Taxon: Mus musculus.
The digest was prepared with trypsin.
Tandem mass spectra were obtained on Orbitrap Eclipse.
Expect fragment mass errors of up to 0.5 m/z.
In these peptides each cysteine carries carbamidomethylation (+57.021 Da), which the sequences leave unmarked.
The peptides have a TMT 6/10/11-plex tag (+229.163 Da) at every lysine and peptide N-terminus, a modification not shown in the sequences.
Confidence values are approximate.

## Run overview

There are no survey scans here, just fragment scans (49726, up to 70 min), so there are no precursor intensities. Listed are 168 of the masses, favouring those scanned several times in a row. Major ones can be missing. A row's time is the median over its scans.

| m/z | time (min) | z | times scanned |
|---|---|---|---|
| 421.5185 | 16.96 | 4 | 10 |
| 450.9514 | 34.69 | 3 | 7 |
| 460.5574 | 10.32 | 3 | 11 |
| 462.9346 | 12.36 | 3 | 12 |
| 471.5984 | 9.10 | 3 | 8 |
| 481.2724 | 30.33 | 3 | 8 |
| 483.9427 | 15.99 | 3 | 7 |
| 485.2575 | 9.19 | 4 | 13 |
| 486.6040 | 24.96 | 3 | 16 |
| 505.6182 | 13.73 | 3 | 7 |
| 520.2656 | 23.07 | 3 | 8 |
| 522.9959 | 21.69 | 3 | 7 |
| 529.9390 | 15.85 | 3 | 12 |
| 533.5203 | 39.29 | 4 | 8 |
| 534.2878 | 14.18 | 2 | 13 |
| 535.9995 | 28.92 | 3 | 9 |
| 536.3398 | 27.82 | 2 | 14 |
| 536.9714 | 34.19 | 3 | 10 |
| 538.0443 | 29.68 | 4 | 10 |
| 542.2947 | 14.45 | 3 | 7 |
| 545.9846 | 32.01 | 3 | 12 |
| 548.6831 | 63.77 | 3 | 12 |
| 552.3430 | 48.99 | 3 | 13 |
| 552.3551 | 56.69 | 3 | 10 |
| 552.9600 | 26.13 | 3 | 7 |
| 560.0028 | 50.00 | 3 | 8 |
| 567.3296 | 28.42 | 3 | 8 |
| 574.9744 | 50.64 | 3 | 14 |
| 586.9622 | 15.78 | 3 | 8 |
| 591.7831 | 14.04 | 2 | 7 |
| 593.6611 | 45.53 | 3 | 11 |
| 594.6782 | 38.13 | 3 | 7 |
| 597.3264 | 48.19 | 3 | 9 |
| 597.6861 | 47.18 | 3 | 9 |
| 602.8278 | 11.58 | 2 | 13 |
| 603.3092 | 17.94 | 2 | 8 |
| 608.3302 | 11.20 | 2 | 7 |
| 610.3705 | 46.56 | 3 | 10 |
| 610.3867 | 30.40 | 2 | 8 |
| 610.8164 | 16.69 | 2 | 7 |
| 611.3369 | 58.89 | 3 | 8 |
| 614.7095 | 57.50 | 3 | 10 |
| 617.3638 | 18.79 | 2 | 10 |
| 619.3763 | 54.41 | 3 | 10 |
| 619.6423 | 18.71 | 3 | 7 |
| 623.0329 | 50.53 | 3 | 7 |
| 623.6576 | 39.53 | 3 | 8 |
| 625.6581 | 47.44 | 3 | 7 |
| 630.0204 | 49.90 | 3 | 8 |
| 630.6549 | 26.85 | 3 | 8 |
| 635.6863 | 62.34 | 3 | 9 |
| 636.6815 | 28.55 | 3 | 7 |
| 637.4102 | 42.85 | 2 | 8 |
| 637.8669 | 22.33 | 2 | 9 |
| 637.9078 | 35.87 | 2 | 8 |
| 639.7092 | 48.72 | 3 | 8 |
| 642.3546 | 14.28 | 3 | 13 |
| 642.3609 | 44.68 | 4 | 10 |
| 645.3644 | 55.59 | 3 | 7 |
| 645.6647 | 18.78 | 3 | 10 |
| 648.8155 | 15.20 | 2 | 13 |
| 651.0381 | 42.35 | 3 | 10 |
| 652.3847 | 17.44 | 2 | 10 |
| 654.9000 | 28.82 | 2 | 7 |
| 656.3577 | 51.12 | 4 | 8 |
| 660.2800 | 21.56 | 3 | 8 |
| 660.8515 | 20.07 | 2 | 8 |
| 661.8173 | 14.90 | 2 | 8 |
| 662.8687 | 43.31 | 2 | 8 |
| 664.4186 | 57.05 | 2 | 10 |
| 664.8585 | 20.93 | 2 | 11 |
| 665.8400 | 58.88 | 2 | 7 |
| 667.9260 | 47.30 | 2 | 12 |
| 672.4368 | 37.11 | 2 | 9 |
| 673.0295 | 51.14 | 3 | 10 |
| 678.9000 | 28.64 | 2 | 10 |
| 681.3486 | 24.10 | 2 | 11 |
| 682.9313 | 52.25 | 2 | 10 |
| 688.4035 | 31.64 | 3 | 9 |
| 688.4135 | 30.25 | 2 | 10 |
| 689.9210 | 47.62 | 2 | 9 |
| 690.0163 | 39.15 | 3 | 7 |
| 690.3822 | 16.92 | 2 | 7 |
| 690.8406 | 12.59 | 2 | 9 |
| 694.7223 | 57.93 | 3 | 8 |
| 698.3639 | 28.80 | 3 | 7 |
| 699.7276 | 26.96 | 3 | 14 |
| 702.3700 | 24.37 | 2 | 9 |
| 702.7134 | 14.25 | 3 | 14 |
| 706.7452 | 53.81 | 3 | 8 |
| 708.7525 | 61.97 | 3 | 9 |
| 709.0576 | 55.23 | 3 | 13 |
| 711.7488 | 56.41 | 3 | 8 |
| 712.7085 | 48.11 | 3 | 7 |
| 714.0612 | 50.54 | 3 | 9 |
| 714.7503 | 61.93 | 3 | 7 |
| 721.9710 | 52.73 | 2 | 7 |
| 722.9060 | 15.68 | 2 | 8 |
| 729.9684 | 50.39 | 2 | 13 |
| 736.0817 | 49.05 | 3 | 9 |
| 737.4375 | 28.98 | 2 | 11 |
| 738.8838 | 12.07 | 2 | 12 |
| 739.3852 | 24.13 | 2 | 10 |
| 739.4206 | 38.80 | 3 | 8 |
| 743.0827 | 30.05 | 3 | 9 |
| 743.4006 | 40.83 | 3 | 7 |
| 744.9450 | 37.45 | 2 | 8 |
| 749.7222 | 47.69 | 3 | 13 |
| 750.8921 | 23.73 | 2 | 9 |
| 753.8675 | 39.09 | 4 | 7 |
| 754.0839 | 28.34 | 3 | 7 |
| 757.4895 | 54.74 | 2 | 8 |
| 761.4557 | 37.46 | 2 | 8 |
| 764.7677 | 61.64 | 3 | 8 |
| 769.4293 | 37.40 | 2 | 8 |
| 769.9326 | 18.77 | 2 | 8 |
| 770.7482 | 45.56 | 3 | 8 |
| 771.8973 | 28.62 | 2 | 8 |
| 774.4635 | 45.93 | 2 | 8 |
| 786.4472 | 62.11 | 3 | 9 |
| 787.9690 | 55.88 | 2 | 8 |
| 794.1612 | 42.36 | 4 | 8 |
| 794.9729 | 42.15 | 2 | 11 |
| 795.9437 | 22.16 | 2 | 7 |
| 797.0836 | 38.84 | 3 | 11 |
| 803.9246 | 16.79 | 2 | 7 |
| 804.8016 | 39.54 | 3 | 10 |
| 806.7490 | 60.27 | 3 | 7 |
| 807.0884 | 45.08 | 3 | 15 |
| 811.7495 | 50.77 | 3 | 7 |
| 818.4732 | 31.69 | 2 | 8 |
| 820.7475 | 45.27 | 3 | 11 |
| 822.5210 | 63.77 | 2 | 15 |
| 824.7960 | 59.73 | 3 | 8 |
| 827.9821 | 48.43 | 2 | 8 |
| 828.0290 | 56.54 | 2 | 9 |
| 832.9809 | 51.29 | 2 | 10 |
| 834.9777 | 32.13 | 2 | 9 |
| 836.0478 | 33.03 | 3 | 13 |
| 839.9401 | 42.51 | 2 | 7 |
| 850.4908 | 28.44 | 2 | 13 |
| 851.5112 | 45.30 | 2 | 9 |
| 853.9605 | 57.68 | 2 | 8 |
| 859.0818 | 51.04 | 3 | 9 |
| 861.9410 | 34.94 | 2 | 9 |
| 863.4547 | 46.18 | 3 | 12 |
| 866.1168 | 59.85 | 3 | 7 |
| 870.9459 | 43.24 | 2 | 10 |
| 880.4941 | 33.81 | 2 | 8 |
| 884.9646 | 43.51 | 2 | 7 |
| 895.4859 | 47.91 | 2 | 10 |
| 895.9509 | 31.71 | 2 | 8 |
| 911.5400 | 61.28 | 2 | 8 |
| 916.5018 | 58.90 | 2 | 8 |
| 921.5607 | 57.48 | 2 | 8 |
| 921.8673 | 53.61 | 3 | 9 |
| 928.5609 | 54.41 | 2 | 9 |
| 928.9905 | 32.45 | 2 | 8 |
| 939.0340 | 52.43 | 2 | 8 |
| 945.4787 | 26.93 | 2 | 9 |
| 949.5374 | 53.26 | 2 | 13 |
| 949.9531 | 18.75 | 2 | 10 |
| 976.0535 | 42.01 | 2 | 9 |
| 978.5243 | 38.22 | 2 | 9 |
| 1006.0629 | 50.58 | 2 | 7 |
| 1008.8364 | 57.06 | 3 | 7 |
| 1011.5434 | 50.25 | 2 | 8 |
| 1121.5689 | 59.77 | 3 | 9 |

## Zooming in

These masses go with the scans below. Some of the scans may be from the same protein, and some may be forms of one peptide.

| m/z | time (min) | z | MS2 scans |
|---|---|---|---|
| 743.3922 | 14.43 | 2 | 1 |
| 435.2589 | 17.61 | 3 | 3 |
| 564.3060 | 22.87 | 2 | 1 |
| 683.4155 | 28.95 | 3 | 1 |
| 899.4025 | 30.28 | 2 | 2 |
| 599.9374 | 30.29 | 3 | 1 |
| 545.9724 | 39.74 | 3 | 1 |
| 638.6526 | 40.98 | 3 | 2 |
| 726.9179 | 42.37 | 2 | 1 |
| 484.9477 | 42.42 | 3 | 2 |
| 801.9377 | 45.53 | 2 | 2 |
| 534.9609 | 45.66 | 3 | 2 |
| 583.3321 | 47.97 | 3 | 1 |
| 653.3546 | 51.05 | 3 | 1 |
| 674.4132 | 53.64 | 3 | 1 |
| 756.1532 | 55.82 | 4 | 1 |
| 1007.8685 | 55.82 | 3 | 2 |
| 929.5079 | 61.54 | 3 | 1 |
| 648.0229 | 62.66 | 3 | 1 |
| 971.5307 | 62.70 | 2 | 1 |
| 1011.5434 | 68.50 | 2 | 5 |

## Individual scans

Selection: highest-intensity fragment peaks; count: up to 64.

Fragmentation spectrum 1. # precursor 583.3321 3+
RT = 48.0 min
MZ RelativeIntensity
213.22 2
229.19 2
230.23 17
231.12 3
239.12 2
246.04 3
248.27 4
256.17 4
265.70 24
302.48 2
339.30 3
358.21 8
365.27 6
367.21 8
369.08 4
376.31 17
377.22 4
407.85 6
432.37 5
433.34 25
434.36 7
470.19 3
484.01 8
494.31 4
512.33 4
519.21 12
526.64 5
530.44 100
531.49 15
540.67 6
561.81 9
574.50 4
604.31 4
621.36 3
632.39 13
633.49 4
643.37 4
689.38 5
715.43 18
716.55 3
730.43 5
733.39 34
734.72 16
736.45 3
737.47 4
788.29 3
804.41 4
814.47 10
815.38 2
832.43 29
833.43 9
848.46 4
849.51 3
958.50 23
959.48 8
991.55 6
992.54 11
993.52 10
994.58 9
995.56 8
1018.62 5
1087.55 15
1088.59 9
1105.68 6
Possible peptides: {"CEITVWSLPGK": 0.99}
Ion assignments: 265.70 y3(2+) | 367.21 b4(2+) | 376.31 y1 | 377.22 y1 M+1 | 433.34 y2 | 434.36 y2 M+1 | 512.33 y3-H2O | 519.21 b2 | 530.44 y3 | 531.49 y3 M+1 | 604.31 a3 | 632.39 b3 | 633.49 b3 M+1 | 643.37 y4 | 715.43 b4-H2O | 716.55 b4-H2O M+1 | 730.43 y5 | 733.39 b4 | 814.47 b5-H2O | 815.38 b5-H2O M+1 | 832.43 b5 | 833.43 b5 M+1 | 1018.62 b6 | 1087.55 b7-H2O | 1088.59 b7-H2O M+1 | 1105.68 b7

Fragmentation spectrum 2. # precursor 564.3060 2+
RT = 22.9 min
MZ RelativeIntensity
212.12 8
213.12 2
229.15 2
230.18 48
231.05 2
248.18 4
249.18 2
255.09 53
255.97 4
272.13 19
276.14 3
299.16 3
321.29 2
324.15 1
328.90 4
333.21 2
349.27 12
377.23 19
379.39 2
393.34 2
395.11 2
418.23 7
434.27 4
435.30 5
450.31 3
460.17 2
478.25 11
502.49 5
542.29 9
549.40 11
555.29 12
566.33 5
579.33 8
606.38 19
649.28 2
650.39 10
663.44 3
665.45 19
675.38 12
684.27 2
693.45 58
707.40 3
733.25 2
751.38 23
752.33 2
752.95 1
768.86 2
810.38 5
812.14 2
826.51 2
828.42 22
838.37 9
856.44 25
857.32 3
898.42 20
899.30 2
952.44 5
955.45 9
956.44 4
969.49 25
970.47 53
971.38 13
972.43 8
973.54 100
Possible peptides: {"FTAGSYPR": 0.99}
Ion assignments: 272.13 y2 | 349.27 a1 | 377.23 b1 | 418.23 y3-NH3 | 435.30 y3 | 450.31 a2 | 478.25 b2 | 549.40 b3 | 555.29 prec-H2O(2+) | 579.33 y5 | 606.38 b4 | 650.39 y6 | 675.38 b5-H2O | 693.45 b5 | 751.38 y7 | 752.33 y7 M+1 | 828.42 a6 | 838.37 b6-H2O | 856.44 b6 | 857.32 b6 M+1

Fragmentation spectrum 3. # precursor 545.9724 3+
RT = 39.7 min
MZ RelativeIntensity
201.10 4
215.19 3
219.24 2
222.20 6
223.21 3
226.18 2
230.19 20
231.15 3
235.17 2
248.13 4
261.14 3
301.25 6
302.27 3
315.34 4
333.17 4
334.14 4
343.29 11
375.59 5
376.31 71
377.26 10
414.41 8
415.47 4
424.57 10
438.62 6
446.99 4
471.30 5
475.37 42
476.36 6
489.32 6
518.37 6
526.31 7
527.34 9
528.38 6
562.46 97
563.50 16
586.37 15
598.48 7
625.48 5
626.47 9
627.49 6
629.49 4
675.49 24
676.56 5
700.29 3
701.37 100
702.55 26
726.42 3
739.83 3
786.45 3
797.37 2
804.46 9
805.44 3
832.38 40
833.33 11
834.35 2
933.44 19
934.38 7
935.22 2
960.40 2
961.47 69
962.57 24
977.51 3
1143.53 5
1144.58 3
Possible peptides: {"LAGDDMEISVK": 0.99}
Ion assignments: 315.34 a1 | 343.29 b1 | 376.31 y1 | 377.26 y1 M+1 | 414.41 b2 | 471.30 b3 | 475.37 y2 | 476.36 y2 M+1 | 562.46 y3 | 563.50 y3 M+1 | 586.37 b4 | 675.49 y4 | 676.56 y4 M+1 | 701.37 b5 | 702.55 b5 M+1 | 804.46 y5 | 805.44 y5 M+1 | 832.38 b6 | 833.33 b6 M+1 | 933.44 a7 | 961.47 b7 | 962.57 b7 M+1

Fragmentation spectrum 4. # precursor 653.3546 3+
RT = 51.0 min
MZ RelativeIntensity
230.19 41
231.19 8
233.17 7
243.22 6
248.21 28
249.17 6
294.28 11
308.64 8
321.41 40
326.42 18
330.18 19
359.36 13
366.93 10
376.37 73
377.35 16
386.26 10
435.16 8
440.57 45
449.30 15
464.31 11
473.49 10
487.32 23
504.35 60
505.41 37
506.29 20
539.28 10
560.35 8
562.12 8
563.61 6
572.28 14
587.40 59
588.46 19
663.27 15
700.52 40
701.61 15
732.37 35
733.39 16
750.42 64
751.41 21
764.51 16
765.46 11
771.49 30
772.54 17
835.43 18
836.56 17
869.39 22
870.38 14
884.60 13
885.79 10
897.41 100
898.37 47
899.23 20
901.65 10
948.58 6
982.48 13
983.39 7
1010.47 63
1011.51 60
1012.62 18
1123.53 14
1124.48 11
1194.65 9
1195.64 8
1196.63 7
Possible peptides: {"ESGCSFLLALM(ox)QK": 0.99}
Ion assignments: 326.42 y3(2+) | 376.37 y1 | 377.35 y1 M+1 | 449.30 b6(2+) | 487.32 y2-NH3 | 504.35 y2 | 663.27 b4 | 732.37 b5-H2O | 733.39 b5-H2O M+1 | 750.42 b5 | 751.41 b5 M+1 | 764.51 y4 | 835.43 y5 | 897.41 b6 | 898.37 b6 M+1 | 948.58 y6 | 1010.47 b7 | 1123.53 b8 | 1124.48 b8 M+1 | 1194.65 b9 | 1195.64 b9 M+1

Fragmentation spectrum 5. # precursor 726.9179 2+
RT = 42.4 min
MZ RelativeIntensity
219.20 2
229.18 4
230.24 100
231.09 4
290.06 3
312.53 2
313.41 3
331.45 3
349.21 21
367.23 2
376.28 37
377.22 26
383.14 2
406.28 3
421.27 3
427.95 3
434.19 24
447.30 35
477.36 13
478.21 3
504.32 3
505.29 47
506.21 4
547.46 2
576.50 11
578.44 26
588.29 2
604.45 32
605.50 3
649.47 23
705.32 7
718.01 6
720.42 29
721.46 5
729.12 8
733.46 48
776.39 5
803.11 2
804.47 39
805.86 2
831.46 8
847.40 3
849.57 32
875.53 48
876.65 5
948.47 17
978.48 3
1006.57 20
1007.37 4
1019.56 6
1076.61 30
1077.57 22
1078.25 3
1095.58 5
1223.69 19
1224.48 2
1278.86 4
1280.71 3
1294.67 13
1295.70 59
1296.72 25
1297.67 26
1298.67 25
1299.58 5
Possible peptides: {"FGAVEAAMAK": 0.99}
Ion assignments: 349.21 a1 | 376.28 y1 | 377.22 b1 | 406.28 a2 | 434.19 b2 | 447.30 y2 | 477.36 a3 | 505.29 b3 | 506.21 b3 M+1 | 576.50 a4 | 578.44 y3 | 604.45 b4 | 605.50 b4 M+1 | 649.47 y4 | 718.01 prec-H2O(2+) | 720.42 y5 | 721.46 y5 M+1 | 733.46 b5 | 776.39 a6 | 804.47 b6 | 831.46 y6-H2O | 847.40 a7 | 849.57 y6 | 875.53 b7 | 876.65 b7 M+1 | 948.47 y7 | 978.48 a8 | 1006.57 b8 | 1019.56 y8 | 1076.61 y9 | 1077.57 b9

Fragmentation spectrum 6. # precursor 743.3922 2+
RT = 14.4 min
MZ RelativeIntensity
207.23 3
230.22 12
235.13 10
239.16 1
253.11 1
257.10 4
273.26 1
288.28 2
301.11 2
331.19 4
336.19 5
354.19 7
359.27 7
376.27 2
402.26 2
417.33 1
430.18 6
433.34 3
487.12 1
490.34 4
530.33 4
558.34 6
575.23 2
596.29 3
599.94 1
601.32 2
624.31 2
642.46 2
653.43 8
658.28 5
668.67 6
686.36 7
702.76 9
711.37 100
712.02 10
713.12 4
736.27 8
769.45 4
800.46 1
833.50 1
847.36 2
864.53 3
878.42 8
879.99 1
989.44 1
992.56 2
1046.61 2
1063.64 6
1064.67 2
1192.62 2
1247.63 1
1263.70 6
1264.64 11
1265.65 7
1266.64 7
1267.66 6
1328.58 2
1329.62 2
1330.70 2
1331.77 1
Possible peptides: {"EAQQM(ox)YGGK": 0.90}
Ion assignments: 331.19 a1 | 376.27 y1 | 402.26 a2 | 430.18 b2 | 433.34 y2 | 490.34 y3 | 530.33 a3 | 558.34 b3 | 653.43 y4 | 686.36 b4

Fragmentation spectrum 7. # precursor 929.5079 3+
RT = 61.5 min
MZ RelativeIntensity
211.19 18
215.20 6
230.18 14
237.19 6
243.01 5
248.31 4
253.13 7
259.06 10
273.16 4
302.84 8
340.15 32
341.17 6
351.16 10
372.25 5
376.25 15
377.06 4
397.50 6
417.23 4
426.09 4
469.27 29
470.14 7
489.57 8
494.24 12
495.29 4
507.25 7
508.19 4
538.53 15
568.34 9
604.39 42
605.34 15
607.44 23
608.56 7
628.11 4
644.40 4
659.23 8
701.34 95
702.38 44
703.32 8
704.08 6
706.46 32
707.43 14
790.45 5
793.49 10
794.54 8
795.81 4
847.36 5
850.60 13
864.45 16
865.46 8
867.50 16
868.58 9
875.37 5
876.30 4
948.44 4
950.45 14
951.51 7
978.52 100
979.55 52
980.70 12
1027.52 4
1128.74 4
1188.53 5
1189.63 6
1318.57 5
Possible peptides: {"TYLVSGQPLEEVITYYPPMK": 0.99}
Ion assignments: 302.84 y3(2+) | 351.16 y4(2+) | 376.25 y1 | 377.06 y1 M+1 | 494.24 b2 | 495.29 b2 M+1 | 507.25 y2 | 538.53 b8(2+) | 604.39 y3 | 605.34 y3 M+1 | 607.44 b3 | 608.56 b3 M+1 | 701.34 y4 | 702.38 y4 M+1 | 706.46 b4 | 707.43 b4 M+1 | 793.49 b5 | 850.60 b6 | 864.45 y5 | 865.46 y5 M+1 | 950.45 a7 | 978.52 b7 | 979.55 b7 M+1 | 1027.52 y6 | 1128.74 y7

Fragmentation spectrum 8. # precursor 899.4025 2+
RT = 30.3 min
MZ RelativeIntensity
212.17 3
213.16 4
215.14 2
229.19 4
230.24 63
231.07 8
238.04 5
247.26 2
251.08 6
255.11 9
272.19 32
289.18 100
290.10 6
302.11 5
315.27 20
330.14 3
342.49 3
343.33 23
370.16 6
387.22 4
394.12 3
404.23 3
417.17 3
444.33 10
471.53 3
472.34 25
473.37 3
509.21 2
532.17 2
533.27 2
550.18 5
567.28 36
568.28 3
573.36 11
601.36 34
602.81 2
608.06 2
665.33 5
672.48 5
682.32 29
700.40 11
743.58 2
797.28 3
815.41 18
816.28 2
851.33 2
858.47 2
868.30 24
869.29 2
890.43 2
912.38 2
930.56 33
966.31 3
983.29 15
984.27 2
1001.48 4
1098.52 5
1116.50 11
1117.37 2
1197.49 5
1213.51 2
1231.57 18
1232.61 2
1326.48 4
Possible peptides: {"LEEVDDADDYDNR": 0.99}
Ion assignments: 272.19 y2-NH3 | 289.18 y2 | 315.27 a1 | 343.33 b1 | 387.22 y3-NH3 | 404.23 y3 | 444.33 a2 | 472.34 b2 | 473.37 b2 M+1 | 567.28 y4 | 568.28 y4 M+1 | 573.36 a3 | 601.36 b3 | 665.33 y5-NH3 | 672.48 a4 | 682.32 y5 | 700.40 b4 | 797.28 y6 | 815.41 b5 | 816.28 b5 M+1 | 851.33 y7-NH3 | 868.30 y7 | 869.29 y7 M+1 | 912.38 b6-H2O | 930.56 b6 | 966.31 y8-NH3 | 983.29 y8 | 984.27 y8 M+1 | 1001.48 b7 | 1116.50 b8 | 1117.37 b8 M+1 | 1197.49 y10 | 1213.51 b9-H2O | 1231.57 b9 | 1232.61 b9 M+1 | 1326.48 y11

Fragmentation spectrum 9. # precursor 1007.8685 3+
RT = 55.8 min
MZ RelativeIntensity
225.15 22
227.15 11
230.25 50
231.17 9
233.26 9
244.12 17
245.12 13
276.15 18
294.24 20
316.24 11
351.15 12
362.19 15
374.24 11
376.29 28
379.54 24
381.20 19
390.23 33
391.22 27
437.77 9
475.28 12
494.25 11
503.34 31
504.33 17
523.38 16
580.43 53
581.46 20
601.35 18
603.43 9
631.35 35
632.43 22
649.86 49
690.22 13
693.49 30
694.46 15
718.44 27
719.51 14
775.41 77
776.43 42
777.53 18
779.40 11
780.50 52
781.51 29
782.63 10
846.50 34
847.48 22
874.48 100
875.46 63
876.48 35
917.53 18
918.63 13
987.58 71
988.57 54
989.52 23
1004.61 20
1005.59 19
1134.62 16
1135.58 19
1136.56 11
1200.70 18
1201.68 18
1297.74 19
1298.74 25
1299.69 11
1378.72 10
Possible peptides: {"CLQSGVLFQDEAFPPVSHSLGFK": 0.99}
Ion assignments: 362.19 a1 | 376.29 y1 | 390.23 b1 | 475.28 a2 | 503.34 b2 | 523.38 y2 | 580.43 y3 | 581.46 y3 M+1 | 603.43 a3 | 631.35 b3 | 649.86 y10(2+) | 693.49 y4 | 694.46 y4 M+1 | 718.44 b4 | 719.51 b4 M+1 | 775.41 b5 | 776.43 b5 M+1 | 780.50 y5 | 781.51 y5 M+1 | 846.50 a6 | 874.48 b6 | 875.46 b6 M+1 | 917.53 y6 | 918.63 y6 M+1 | 987.58 b7 | 988.57 b7 M+1 | 1004.61 y7 | 1134.62 b8 | 1200.70 y9 | 1297.74 y10

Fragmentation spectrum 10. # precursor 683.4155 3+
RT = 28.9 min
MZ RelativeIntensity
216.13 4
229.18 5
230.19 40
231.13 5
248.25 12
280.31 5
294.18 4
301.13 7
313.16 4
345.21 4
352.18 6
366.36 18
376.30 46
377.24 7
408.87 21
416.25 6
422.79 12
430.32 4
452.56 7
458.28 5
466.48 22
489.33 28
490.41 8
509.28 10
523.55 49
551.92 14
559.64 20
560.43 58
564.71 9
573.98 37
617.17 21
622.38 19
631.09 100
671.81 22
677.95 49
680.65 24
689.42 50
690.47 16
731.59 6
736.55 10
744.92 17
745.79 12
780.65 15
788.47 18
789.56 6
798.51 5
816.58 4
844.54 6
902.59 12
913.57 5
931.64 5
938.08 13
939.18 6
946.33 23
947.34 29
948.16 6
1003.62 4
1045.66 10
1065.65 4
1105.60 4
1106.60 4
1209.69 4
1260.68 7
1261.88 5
Possible peptides: {"KGSLSNTNVEALK": 0.99}
Ion assignments: 294.18 b1(2+) | 345.21 y4(2+) | 366.36 b3(2+) | 376.30 y1 | 377.24 y1 M+1 | 422.79 b4(2+) | 466.48 b5(2+) | 489.33 y2 | 490.41 y2 M+1 | 523.55 b6(2+) | 559.64 y8(2+) | 560.43 y3 | 573.98 b7(2+) | 631.09 b8(2+) | 680.65 b9(2+) | 689.42 y4 | 690.47 y4 M+1 | 744.92 b10(2+) | 780.65 b11(2+) | 788.47 y5 | 789.56 y5 M+1 | 816.58 a4 | 844.54 b4 | 902.59 y6 | 913.57 b5-H2O | 931.64 b5 | 1003.62 y7 | 1045.66 b6 | 1260.68 b8

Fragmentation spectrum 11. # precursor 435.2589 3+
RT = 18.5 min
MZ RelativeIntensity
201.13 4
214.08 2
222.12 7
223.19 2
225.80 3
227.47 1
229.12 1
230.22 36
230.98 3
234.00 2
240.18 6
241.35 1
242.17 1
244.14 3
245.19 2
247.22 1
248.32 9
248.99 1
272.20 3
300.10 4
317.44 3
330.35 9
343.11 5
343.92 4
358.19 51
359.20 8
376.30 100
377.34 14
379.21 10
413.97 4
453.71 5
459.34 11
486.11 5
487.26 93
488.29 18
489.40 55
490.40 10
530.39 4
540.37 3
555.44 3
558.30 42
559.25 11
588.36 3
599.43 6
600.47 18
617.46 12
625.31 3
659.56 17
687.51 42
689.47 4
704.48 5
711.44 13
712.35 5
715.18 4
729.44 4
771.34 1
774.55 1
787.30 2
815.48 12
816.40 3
Possible peptides: {"QEAEQLK": 0.99}
Ion assignments: 330.35 a1 | 358.19 b1 | 359.20 b1 M+1 | 376.30 y1 | 377.34 y1 M+1 | 459.34 a2 | 487.26 b2 | 488.29 b2 M+1 | 489.40 y2 | 490.40 y2 M+1 | 530.39 a3 | 540.37 b3-H2O | 558.30 b3 | 559.25 b3 M+1 | 599.43 y3-H2O | 600.47 y3-NH3 | 617.46 y3 | 687.51 b4 | 729.44 y4-NH3 | 815.48 b5 | 816.40 b5 M+1

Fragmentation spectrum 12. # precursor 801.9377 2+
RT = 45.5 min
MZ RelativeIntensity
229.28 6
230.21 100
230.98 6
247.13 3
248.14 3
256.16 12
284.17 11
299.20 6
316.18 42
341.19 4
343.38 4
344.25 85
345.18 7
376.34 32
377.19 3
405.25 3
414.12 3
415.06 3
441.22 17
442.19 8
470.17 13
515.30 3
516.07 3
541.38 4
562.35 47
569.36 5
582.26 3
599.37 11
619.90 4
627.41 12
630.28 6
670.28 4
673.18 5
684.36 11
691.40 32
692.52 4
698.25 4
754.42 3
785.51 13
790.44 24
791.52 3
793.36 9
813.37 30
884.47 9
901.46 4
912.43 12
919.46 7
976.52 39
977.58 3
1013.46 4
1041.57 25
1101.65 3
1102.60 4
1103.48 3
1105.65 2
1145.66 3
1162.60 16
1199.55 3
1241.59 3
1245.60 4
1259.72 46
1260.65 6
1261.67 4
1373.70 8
Possible peptides: {"NPWGEVEWK": 0.99}
Ion assignments: 316.18 a1 | 344.25 b1 | 376.34 y1 | 377.19 y1 M+1 | 441.22 b2 | 562.35 y2 | 599.37 a3 | 627.41 b3 | 630.28 y8(2+) | 684.36 b4 | 691.40 y3 | 692.52 y3 M+1 | 790.44 y4 | 791.52 y4 M+1 | 813.37 b5 | 884.47 a6 | 901.46 y5-H2O | 912.43 b6 | 919.46 y5 | 976.52 y6 | 977.58 y6 M+1 | 1041.57 b7 | 1145.66 y7-NH3 | 1162.60 y7 | 1241.59 y8-H2O | 1259.72 y8 | 1260.65 y8 M+1

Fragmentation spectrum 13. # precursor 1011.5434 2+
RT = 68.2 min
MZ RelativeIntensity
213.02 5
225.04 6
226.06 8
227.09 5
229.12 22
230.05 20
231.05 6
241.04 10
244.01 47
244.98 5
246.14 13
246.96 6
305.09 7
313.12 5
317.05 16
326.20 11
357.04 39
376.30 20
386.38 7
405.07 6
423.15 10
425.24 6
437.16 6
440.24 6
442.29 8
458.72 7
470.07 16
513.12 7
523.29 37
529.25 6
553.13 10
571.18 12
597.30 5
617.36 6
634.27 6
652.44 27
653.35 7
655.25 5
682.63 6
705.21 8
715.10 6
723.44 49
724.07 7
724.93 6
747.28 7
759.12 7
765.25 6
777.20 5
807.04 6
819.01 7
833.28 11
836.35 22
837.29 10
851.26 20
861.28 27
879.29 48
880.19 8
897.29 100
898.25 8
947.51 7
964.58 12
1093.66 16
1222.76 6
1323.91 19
Possible peptides: {"SAAEIVQEIESMEK": 0.60, "GRPSPRVHCSREGAAR": 0.05}
More than one sequence is compatible with the scan.
Ion assignments (top candidate): 317.05 b1 | 376.30 y1 | 442.29 b3-NH3 | 652.44 y9-H2O(2+) | 723.44 y4 | 947.51 y6-H2O | 1222.76 y8

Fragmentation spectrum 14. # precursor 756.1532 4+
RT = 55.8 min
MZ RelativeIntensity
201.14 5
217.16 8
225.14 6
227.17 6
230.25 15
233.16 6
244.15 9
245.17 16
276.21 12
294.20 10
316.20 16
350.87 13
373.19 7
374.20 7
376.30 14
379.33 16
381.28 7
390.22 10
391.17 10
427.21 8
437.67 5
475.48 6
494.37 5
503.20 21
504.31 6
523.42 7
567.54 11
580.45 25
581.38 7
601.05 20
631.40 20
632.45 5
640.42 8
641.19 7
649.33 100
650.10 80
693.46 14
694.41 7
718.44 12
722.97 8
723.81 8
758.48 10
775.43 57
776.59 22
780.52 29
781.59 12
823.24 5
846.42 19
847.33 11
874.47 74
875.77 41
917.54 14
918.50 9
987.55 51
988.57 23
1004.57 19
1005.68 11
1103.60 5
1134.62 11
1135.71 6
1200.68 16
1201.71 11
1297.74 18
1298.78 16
The same neutral mass as scan 9, in a different charge state and at about the same time. Shared peaks include that scan's y2, y3, y4, y5, y6, y7, y9 and y10.
Possible peptides: {"CLQSGVLFQDEAFPPVSHSLGFK": 0.99}
Ion assignments: 316.20 b3(2+) | 376.30 y1 | 390.22 b1 | 503.20 b2 | 504.31 b2 M+1 | 523.42 y2 | 580.45 y3 | 581.38 y3 M+1 | 601.05 y9(2+) | 631.40 b3 | 632.45 b3 M+1 | 649.33 y10(2+) | 693.46 y4 | 694.41 y4 M+1 | 718.44 b4 | 722.97 y11(2+) | 758.48 y12(2+) or b5-NH3 | 775.43 b5 | 776.59 b5 M+1 | 780.52 y5 | 781.59 y5 M+1 | 823.24 y13(2+) | 874.47 b6 | 917.54 y6 | 918.50 y6 M+1 | 987.55 b7 | 988.57 b7 M+1 | 1004.57 y7 | 1005.68 y7 M+1 | 1103.60 y8 | 1134.62 b8 | 1135.71 b8 M+1 | 1200.68 y9 | 1201.71 y9 M+1 | 1297.74 y10 | 1298.78 y10 M+1

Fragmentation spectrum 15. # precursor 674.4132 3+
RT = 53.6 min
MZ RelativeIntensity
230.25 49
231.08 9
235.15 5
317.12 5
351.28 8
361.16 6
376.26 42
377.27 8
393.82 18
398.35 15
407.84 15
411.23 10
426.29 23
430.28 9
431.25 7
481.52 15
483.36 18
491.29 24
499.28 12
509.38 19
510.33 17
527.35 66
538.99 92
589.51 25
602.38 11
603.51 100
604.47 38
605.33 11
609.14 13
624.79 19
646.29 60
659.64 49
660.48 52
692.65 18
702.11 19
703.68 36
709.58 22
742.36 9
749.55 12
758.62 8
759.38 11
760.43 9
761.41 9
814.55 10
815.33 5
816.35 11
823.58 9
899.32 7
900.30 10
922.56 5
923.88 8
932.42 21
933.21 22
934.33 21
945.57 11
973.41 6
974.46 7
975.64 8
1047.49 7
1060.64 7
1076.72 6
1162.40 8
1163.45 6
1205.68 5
Possible peptides: {"KNLFDELVLDK": 0.99}
Ion assignments: 351.28 b2(2+) | 376.26 y1 | 377.27 y1 M+1 | 407.84 b3(2+) | 481.52 b4(2+) | 491.29 y2 | 538.99 b5(2+) | 603.51 b6(2+) | 659.64 b7(2+) | 703.68 y4 | 814.55 b3 | 823.58 b10(2+) | 945.57 y6 | 1060.64 y7 | 1076.72 b5 | 1205.68 b6

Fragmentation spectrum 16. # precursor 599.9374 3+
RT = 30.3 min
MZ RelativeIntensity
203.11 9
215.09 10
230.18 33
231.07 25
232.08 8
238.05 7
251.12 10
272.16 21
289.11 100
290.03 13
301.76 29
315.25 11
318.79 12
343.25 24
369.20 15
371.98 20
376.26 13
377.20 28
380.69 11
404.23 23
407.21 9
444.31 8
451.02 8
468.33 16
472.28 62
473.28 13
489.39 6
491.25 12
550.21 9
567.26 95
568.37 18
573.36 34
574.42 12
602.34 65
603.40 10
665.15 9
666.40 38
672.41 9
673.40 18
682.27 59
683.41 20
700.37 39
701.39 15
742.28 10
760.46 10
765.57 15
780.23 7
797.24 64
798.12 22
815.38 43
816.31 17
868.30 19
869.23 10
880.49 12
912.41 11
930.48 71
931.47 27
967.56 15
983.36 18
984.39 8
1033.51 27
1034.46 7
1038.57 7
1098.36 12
The same neutral mass as scan 8, in a different charge state and at about the same time. The peaks in common include that scan's b6, y2, y3, y4, y5, y6, y7 and y8.
Possible peptides: {"LEEVDDADDYDNR": 0.99}
Ion assignments: 272.16 y2-NH3 | 289.11 y2 | 315.25 a1 | 343.25 b1 | 404.23 y3 | 444.31 a2 | 472.28 b2 | 473.28 b2 M+1 | 567.26 y4 | 568.37 y4 M+1 | 573.36 a3 | 672.41 a4 | 682.27 y5 | 683.41 y5 M+1 | 700.37 b4 | 701.39 b4 M+1 | 780.23 y6-NH3 | 797.24 y6 | 798.12 y6 M+1 | 815.38 b5 | 816.31 b5 M+1 | 868.30 y7 | 869.23 y7 M+1 | 912.41 b6-H2O | 930.48 b6 | 931.47 b6 M+1 | 983.36 y8 | 984.39 y8 M+1 | 1098.36 y9

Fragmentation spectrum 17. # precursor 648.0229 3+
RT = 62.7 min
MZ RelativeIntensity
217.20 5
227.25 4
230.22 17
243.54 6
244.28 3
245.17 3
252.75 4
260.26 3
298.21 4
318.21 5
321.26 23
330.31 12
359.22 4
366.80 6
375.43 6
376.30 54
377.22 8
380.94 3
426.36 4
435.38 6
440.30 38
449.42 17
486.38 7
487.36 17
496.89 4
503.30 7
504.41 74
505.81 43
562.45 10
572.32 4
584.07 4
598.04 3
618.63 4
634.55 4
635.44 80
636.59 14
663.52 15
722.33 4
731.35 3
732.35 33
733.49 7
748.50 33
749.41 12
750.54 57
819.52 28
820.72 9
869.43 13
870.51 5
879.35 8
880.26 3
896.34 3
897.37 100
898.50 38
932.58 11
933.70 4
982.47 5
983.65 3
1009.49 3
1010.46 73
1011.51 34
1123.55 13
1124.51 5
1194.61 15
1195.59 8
Relative to scan 4, this peptide measures about 16.00 Da lighter. Shared peaks include that scan's b5, b6, b6(2+), b7, b8, b9, y1 and y2. Moved by the same mass, divided by the ion's charge: scan 4's y3(2+) to 318.21, y4 to 748.50, y5 to 819.52, y6 to 932.58.
Possible peptides: {"ESGCSFLLALMQK": 0.99}
Ion assignments: 318.21 y3(2+) | 359.22 b1 | 376.30 y1 | 377.22 y1 M+1 | 440.30 b6-H2O(2+) | 449.42 b6(2+) | 486.38 y2-H2O | 487.36 y2-NH3 | 496.89 b7-H2O(2+) | 503.30 b3 | 504.41 y2 | 505.81 b7(2+) | 562.45 b8(2+) | 598.04 b9(2+) | 635.44 y3 | 636.59 y3 M+1 | 722.33 a5 | 732.35 b5-H2O | 733.49 b5-H2O M+1 | 748.50 y4 | 749.41 y4 M+1 | 750.54 b5 | 819.52 y5 | 869.43 a6 | 879.35 b6-H2O | 880.26 b6-H2O M+1 | 897.37 b6 | 898.50 b6 M+1 | 932.58 y6 | 933.70 y6 M+1 | 1010.46 b7 | 1011.51 b7 M+1 | 1123.55 b8 | 1124.51 b8 M+1 | 1194.61 b9 | 1195.59 b9 M+1

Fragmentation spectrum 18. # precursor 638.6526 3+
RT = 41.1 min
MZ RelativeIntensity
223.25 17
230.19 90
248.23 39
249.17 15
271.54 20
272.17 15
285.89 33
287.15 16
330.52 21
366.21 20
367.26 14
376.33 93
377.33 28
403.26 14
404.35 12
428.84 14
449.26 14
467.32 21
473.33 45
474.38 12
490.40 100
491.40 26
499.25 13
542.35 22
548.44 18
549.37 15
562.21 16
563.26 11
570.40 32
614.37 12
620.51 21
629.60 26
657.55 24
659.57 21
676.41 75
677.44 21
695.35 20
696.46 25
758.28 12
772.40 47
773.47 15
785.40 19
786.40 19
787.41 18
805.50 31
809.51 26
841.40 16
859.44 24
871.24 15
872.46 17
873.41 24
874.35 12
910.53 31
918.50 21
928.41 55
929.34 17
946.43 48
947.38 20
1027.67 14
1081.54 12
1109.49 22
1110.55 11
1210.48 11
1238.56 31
Possible peptides: {"GPWSDSSYEWNK": 0.99}
Ion assignments: 285.89 b3(2+) | 287.15 b1 | 366.21 b2-H2O | 376.33 y1 | 377.33 y1 M+1 | 403.26 y4(2+) | 490.40 y2 | 491.40 y2 M+1 | 542.35 a3 | 570.40 b3 | 629.60 y8(2+) | 676.41 y3 | 677.44 y3 M+1 | 772.40 b5 | 773.47 b5 M+1 | 805.50 y4 | 841.40 b6-H2O | 859.44 b6 | 946.43 b7 | 947.38 b7 M+1 | 1109.49 b8 | 1110.55 b8 M+1 | 1238.56 b9

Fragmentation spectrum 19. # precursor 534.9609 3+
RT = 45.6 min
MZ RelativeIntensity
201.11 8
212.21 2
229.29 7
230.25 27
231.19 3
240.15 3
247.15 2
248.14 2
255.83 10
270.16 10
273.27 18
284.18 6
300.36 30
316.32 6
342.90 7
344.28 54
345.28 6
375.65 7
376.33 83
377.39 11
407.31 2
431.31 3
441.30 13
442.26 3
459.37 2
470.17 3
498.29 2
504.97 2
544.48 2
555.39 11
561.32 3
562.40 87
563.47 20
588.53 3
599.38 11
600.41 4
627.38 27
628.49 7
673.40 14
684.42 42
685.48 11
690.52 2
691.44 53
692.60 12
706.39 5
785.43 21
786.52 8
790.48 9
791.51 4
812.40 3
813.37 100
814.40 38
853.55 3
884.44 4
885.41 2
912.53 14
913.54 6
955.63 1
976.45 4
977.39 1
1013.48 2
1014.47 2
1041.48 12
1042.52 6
Same neutral mass as scan 12, in a different charge state and at about the same time. Shared peaks include scan 12's b5, b6, b7, y1, y2, y3, y4 and y6.
Possible peptides: {"NPWGEVEWK": 0.99}
Ion assignments: 316.32 a1 | 342.90 b4(2+) | 344.28 b1 | 376.33 y1 | 377.39 y1 M+1 | 441.30 b2 | 442.26 b2 M+1 | 544.48 y2-H2O | 562.40 y2 | 563.47 y2 M+1 | 599.38 a3 | 627.38 b3 | 628.49 b3 M+1 | 673.40 y3-H2O | 684.42 b4 | 685.48 b4 M+1 | 691.44 y3 | 692.60 y3 M+1 | 785.43 a5 | 790.48 y4 | 791.51 y4 M+1 | 813.37 b5 | 814.40 b5 M+1 | 912.53 b6 | 913.54 b6 M+1 | 976.45 y6 | 977.39 y6 M+1 | 1041.48 b7 | 1042.52 b7 M+1

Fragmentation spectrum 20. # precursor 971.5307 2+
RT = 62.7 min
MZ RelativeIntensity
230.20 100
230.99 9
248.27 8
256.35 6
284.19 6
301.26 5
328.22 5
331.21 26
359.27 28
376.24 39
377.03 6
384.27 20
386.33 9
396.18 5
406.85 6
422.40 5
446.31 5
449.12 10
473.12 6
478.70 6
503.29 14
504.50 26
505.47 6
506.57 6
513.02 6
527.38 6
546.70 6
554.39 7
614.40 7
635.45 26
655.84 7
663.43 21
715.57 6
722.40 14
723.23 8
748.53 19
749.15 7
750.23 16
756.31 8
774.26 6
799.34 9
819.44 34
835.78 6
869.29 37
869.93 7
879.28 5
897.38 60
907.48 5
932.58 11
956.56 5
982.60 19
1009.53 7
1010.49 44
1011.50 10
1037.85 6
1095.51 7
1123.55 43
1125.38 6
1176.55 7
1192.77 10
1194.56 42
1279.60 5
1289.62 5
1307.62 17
Same neutral mass as scan 17, at another charge and at about the same time. The peaks in common include scan 17's b8, b9, y1, y2, y3, y4, y5 and y6.
Possible peptides: {"ESGCSFLLALMQK": 0.99}
Ion assignments: 331.21 a1 | 359.27 b1 | 376.24 y1 | 446.31 b2 | 503.29 b3 | 504.50 y2 | 505.47 y2 M+1 | 635.45 y3 | 663.43 b4 | 722.40 a5 | 748.53 y4 | 749.15 y11(2+) | 750.23 b5 | 819.44 y5 | 879.28 b6-H2O | 897.38 b6 | 932.58 y6 | 1010.49 b7 | 1011.50 b7 M+1 | 1095.51 a8 | 1123.55 b8 | 1176.55 b9-H2O | 1192.77 y8 | 1194.56 b9 | 1289.62 b10-H2O | 1307.62 b10

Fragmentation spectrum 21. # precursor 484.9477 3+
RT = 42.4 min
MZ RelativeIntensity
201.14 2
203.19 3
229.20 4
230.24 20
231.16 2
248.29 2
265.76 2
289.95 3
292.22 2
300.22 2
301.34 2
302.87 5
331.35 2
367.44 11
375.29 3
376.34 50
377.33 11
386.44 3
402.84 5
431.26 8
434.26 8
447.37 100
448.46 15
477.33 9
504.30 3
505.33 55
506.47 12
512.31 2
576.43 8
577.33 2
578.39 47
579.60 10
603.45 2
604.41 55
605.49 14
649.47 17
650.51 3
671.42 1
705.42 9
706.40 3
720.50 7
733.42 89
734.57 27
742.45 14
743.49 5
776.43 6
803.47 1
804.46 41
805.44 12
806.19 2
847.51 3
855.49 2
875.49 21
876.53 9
The same neutral mass as scan 5, at another charge and at about the same time. The peaks in common include that scan's b5, b6, b7, y1, y2, y3, y4 and y5.
Possible peptides: {"FGAVEAAMAK": 0.99}
Ion assignments: 289.95 y3(2+) | 367.44 b5(2+) | 376.34 y1 | 402.84 b6(2+) | 434.26 b2 | 447.37 y2 | 448.46 y2 M+1 | 477.33 a3 | 505.33 b3 | 506.47 b3 M+1 | 576.43 a4 | 578.39 y3 | 604.41 b4 | 605.49 b4 M+1 | 649.47 y4 | 650.51 y4 M+1 | 720.50 y5 | 733.42 b5 | 734.57 b5 M+1 | 804.46 b6 | 805.44 b6 M+1 | 875.49 b7 | 876.53 b7 M+1

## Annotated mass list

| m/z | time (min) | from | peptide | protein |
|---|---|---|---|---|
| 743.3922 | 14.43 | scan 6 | EAQQM(ox)YGGK | Ptges2 |
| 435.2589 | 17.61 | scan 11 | QEAEQLK | Gnb1 (or a close relative) |
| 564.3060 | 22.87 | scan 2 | FTAGSYPR | Sycn |
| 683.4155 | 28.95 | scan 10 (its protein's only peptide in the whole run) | KGSLSNTNVEALK | Acot12 (rests on one peptide) |
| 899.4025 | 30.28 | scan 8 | LEEVDDADDYDNR | Capn1 |
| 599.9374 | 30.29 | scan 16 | LEEVDDADDYDNR | Capn1 |
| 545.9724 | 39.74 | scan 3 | LAGDDMEISVK | Capn1 |
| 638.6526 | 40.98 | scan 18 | GPWSDSSYEWNK | Capn1 |
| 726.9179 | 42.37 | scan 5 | FGAVEAAMAK | Ptges2 |
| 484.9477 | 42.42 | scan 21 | FGAVEAAMAK | Ptges2 |
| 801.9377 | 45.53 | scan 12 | NPWGEVEWK | Capn1 |
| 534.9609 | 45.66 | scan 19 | NPWGEVEWK | Capn1 |
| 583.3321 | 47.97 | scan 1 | CEITVWSLPGK | Sycn |
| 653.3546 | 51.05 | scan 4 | ESGCSFLLALM(ox)QK | Capn1 |
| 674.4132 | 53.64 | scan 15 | KNLFDELVLDK | Mug1 |
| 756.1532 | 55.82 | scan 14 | CLQSGVLFQDEAFPPVSHSLGFK | Capn1 |
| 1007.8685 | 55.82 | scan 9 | CLQSGVLFQDEAFPPVSHSLGFK | Capn1 |
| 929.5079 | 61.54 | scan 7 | TYLVSGQPLEEVITYYPPMK | Ptges2 |
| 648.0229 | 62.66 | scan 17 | ESGCSFLLALMQK | Capn1 |
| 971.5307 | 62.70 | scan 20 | ESGCSFLLALMQK | Capn1 |
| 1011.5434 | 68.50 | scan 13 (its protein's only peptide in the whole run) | SAAEIVQEIESMEK (uncertain) | Rad18, if the peptide is right (rests on one peptide) |

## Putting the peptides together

- Scans 1 and 2: 2 peptides of Syncollin (Sycn, Q8VCK7). These scans cover residues 86-96 and 103-110 of its 134 residues.
- Scans 3, 4, 8, 9, 12, 14, 16, 17, 18, 19 and 20: 6 peptides of Calpain-1 catalytic subunit (Capn1, O35350). These scans cover residues 49-71, 296-316, 401-426 and 553-563 of its 713 residues.
- Scans 5, 6, 7 and 21: 3 peptides of Prostaglandin E synthase 2 (Ptges2, Q8BWM0). These scans cover residues 173-192, 216-224 and 269-278 of its 384 residues.